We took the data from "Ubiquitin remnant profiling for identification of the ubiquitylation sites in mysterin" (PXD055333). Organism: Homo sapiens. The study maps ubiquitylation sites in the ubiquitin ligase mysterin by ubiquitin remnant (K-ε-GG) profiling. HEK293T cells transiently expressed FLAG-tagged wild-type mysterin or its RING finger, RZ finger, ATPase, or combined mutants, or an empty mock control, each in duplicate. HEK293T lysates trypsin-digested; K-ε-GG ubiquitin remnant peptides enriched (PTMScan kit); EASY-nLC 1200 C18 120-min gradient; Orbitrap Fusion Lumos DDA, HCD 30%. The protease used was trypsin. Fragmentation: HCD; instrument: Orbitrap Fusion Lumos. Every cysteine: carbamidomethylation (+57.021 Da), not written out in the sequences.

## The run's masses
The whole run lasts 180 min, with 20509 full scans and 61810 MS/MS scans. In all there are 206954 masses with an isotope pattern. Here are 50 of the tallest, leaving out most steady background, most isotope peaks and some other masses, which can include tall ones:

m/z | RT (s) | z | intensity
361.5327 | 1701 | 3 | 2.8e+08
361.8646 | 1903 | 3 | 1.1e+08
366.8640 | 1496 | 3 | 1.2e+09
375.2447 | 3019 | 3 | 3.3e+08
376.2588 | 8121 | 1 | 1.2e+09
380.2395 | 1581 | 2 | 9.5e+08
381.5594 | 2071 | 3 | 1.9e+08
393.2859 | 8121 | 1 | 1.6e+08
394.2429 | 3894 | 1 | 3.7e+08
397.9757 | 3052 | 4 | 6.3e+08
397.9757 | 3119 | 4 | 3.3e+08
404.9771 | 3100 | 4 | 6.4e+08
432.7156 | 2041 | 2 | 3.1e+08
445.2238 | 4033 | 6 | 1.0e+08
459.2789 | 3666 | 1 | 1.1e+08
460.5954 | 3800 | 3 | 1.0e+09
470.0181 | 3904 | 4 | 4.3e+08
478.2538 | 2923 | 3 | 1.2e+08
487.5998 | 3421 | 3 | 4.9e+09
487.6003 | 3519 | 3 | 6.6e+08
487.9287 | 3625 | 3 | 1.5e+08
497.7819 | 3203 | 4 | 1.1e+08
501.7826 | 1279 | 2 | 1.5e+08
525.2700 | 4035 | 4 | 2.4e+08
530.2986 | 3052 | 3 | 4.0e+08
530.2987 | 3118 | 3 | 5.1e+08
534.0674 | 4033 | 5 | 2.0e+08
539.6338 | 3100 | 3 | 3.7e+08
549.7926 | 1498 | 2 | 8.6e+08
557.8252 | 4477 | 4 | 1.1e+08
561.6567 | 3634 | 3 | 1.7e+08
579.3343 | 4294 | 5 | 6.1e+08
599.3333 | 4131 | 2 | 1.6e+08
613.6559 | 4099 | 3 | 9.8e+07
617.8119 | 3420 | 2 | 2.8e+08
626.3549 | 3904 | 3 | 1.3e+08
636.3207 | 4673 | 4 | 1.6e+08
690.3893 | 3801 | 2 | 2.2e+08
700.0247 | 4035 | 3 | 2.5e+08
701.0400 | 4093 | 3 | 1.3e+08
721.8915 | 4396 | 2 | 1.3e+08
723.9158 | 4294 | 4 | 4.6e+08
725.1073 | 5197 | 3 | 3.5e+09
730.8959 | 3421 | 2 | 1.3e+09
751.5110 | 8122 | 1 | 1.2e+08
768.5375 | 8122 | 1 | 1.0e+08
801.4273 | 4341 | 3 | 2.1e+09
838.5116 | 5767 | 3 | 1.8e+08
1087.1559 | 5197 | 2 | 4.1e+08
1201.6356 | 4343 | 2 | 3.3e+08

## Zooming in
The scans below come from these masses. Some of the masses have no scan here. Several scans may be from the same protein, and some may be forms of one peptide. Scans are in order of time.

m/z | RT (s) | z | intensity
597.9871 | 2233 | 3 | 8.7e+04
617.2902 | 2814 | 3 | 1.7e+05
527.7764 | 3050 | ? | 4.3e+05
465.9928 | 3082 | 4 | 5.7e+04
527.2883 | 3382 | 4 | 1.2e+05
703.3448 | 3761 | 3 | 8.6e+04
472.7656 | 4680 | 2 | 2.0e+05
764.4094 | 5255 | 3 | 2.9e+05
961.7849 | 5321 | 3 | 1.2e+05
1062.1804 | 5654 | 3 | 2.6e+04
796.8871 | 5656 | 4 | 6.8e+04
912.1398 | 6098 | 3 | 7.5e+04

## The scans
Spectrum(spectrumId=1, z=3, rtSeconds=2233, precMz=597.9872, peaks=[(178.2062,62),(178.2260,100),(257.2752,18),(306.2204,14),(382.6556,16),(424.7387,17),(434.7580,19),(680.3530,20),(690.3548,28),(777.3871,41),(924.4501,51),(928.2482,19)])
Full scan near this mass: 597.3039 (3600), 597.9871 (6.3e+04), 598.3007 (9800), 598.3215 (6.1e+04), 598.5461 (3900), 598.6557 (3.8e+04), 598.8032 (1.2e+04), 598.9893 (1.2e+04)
Top candidate: RPSSVK[+114.0429]VFSGK[+114.0429]SER
Est. probability: 30%
Protein: Heterogeneous nuclear ribonucleoprotein L (HNRNPL, P14866), if the peptide is right
Peaks accounted for: 924.4501 [y7]; 777.3871 [y6]; 690.3548 [y5]; 434.7580 [b7^2]

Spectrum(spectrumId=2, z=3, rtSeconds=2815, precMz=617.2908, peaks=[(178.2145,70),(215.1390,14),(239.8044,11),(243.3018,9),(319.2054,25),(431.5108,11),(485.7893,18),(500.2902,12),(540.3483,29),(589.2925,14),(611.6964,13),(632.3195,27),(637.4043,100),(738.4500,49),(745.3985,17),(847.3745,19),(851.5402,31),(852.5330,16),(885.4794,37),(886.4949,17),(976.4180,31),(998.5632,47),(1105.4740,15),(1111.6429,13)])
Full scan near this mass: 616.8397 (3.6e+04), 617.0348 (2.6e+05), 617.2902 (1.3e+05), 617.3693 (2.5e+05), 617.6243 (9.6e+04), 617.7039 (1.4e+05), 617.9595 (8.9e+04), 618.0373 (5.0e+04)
Top candidate: K[+114.0429]NFQLEEEEQNEAK
Est. probability: 90%
Protein: NEDD8 ultimate buster 1 (NUB1, Q9Y5A7)
Peaks accounted for: 976.4180 [y8]; 632.3195 [b4]; 847.3745 [y7]; 745.3985 [b5]; 1105.4740 [y9]; 589.2925 [y5]

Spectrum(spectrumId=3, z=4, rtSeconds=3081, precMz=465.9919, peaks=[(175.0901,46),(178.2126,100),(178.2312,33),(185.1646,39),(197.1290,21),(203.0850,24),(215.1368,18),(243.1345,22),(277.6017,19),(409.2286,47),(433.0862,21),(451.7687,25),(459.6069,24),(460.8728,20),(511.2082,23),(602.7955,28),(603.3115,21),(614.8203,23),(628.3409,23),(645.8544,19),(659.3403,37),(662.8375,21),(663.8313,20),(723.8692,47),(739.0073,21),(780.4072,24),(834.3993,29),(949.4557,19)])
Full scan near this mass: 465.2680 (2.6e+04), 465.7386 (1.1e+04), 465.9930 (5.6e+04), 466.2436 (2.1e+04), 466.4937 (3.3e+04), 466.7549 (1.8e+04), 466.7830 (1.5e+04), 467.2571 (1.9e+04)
Top candidate: AMVLELK[+114.0429]QSEEDARK
Est. probability: 90%
Protein: NEDD8 ultimate buster 1 (NUB1, Q9Y5A7)
Peaks accounted for: 723.8692 [y11^2]; 175.0901 [a2]; 659.3403 [y10^2]; 834.3993 [y7]; 602.7955 [y9^2]; 203.0850 [b2]; 780.4072 [y12^2]

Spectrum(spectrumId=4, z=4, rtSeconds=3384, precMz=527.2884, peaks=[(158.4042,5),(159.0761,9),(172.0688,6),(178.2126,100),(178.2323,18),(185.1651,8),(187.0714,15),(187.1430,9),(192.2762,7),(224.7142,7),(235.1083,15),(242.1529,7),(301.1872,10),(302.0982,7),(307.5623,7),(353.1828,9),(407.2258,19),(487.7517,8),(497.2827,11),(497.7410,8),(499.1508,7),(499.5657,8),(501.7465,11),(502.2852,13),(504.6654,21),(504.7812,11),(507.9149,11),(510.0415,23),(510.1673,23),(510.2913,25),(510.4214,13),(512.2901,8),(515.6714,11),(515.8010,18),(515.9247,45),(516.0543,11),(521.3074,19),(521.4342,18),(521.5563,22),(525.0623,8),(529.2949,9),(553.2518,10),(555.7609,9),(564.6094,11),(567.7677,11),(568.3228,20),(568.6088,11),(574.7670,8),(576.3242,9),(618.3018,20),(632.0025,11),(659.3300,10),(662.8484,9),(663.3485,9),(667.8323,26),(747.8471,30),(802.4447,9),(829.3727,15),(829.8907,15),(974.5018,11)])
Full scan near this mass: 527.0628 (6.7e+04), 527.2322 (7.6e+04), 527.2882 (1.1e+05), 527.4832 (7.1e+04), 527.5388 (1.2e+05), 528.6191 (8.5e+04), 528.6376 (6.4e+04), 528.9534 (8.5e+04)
Top candidate: QLQLGK[+114.0429]TLEEQGVAHNVK
Est. probability: 60%
Protein: NEDD8 ultimate buster 1 (NUB1, Q9Y5A7), if the peptide is right
Peaks accounted for: 568.3228 [y5]; 497.2827 [y4]; 663.3485 [y12^2 isotope]; 353.1828 [b3-17]; 662.8484 [y12^2]; 242.1529 [b2]

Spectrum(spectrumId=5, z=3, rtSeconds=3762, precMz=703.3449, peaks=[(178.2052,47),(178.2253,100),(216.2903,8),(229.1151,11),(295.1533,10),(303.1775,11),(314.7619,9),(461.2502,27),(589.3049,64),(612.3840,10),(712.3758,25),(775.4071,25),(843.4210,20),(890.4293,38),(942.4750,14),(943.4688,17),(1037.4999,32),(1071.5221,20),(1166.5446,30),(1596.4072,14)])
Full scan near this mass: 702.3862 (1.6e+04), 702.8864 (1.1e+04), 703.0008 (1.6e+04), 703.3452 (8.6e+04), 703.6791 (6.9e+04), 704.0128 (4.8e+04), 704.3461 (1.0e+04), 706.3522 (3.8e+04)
Top candidate: K[+114.0429]NGVQAMVEFDSVQSAQR
Est. probability: 99%
Protein: Heterogeneous nuclear ribonucleoprotein L (HNRNPL, P14866)
Peaks accounted for: 589.3049 [y5]; 890.4293 [y8]; 1037.4999 [y9]; 1166.5446 [y10]; 461.2502 [y4]; 775.4071 [y7]; 712.3758 [b6]; 843.4210 [b7]; 1071.5221 [b9]; 942.4750 [b8]; 303.1775 [y2]; 295.1533 [y5^2]

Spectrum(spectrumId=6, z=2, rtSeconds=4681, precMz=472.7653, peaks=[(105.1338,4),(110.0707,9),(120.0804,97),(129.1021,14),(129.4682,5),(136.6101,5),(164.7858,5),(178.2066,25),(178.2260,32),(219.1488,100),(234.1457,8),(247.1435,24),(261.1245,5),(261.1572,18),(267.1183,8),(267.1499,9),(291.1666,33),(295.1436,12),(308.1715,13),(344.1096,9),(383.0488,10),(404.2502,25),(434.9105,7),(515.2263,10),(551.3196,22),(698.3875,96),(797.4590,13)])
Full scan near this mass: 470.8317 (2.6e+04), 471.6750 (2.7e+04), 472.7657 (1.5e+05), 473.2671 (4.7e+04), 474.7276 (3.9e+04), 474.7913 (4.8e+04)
Top candidate: FVFFIGSK
Est. probability: 99%
Protein: Cytoplasmic dynein 2 light intermediate chain 1 (DYNC2LI1, Q8TCX1)
Peaks accounted for: 219.1488 [a2]; 120.0804 [immonium F]; 698.3875 [y6]; 291.1666 [y3]; 404.2502 [y4]; 247.1435 [b2]; 551.3196 [y5]; 129.1021 [y1-18]; 797.4590 [y7]; 295.1436 [internal-FF]; 267.1499 [internal-FF-28]; 234.1457 [y2]

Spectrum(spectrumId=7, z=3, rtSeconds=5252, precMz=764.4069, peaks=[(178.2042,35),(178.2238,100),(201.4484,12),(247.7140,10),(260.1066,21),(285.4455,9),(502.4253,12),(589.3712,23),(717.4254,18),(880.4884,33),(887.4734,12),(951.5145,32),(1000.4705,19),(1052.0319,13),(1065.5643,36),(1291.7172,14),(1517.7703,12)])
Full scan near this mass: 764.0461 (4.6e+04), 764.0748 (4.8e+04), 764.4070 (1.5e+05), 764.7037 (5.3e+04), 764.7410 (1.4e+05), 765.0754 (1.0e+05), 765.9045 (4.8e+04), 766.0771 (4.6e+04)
Top candidate: MQLQQELELLNAYQSK[+114.0429]IK
Est. probability: 90%
Protein: Serine/threonine-protein kinase TAO1 (TAOK1, Q7L7X3)
Peaks accounted for: 1065.5643 [y8]; 880.4884 [y6]; 951.5145 [y7]; 589.3712 [y4]; 260.1066 [b2]; 1000.4705 [b8]; 717.4254 [y5]; 1291.7172 [y10]; 887.4734 [y14-17^2]

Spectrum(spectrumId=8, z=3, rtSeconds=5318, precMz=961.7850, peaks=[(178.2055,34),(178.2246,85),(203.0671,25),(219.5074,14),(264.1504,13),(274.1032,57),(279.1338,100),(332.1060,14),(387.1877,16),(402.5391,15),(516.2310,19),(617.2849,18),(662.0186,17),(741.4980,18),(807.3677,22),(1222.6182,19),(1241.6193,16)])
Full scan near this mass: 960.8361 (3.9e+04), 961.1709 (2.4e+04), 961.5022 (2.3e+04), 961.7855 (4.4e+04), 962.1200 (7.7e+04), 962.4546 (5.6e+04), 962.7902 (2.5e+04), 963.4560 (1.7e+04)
Top candidate: SDALETLGFLNHYQMK[+114.0429]NPNGPYPY
Est. probability: 90%
Protein: Heterogeneous nuclear ribonucleoprotein L (HNRNPL, P14866)
Peaks accounted for: 279.1338 [y2]; 274.1032 [b3]; 203.0671 [b2]; 807.3677 [y7]; 516.2310 [b5]; 387.1877 [b4]

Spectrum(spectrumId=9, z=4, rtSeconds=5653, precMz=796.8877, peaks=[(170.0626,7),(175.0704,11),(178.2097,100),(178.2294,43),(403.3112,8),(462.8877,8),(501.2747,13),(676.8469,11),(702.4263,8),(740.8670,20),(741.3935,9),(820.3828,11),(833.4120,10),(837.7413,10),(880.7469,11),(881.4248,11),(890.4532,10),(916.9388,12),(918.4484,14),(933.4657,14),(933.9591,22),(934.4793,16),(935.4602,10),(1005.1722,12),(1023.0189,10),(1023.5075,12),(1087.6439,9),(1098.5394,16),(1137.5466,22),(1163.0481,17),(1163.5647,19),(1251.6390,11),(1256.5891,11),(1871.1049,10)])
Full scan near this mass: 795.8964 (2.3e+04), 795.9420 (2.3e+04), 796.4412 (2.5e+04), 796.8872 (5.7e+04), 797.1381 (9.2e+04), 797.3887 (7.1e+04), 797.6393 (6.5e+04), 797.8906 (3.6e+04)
Top candidate: SSSGLLEWESK[+114.0429]SDALETLGFLNHYQMK
Est. probability: 90%
Protein: Heterogeneous nuclear ribonucleoprotein L (HNRNPL, P14866)
Peaks accounted for: 933.9591 [y16^2]; 1137.5466 [y9]; 740.8670 [y12^2]; 1163.0481 [y19^2]; 1098.5394 [y18^2]; 933.4657 [y7]; 918.4484 [y22^3]; 175.0704 [b2]; 820.3828 [y6]; 880.7469 [y21^3]; 881.4248 [y15-18^2]; 890.4532 [y15^2]; 837.7413 [y20^3]

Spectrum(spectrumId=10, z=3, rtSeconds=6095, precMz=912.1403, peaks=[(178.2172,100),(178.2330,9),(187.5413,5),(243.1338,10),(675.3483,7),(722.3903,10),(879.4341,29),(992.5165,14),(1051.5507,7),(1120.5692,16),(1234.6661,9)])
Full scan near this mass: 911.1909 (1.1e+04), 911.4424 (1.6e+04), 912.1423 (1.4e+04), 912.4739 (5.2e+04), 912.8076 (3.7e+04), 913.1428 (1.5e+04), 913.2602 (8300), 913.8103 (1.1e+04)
Top candidate: ELYIDPSK[+114.0429]VDNLLQLGFTAQEAR
Est. probability: 60%
Protein: NEDD8 ultimate buster 1 (NUB1, Q9Y5A7), if the peptide is right
Peaks accounted for: 879.4341 [y8]; 1120.5692 [y10]; 992.5165 [y9]; 243.1338 [b2]; 722.3903 [y13-17^2]; 675.3483 [y6]

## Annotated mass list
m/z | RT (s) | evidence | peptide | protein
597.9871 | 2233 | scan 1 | RPSSVK[+114.0429]VFSGK[+114.0429]SER (only a guess) | HNRNPL, if the peptide is right
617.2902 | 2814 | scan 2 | K[+114.0429]NFQLEEEEQNEAK | NUB1
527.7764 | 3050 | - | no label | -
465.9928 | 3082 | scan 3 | AMVLELK[+114.0429]QSEEDARK | NUB1
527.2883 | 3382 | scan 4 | QLQLGK[+114.0429]TLEEQGVAHNVK (uncertain) | NUB1, if the peptide is right
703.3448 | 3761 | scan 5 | K[+114.0429]NGVQAMVEFDSVQSAQR | HNRNPL
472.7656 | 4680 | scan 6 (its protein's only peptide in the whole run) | FVFFIGSK | DYNC2LI1 (rests on one peptide)
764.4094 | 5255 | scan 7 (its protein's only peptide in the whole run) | MQLQQELELLNAYQSK[+114.0429]IK | TAOK1 (rests on one peptide)
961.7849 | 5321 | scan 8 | SDALETLGFLNHYQMK[+114.0429]NPNGPYPY | HNRNPL
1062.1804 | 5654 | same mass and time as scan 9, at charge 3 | SSSGLLEWESK[+114.0429]SDALETLGFLNHYQMK | HNRNPL
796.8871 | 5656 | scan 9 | SSSGLLEWESK[+114.0429]SDALETLGFLNHYQMK | HNRNPL
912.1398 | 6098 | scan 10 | ELYIDPSK[+114.0429]VDNLLQLGFTAQEAR (uncertain) | NUB1, if the peptide is right

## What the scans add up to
- Scans 2 and 3: 2 peptides of NEDD8 ultimate buster 1 (NUB1, Q9Y5A7). These scans cover residues 153-180 of its 615 residues. Scans 4 and 10 may belong here too.
- Scans 5, 8 and 9: 3 peptides of Heterogeneous nuclear ribonucleoprotein L (HNRNPL, P14866). These scans cover residues 229-246 and 542-576 of its 589 residues. Scan 1 may belong here too.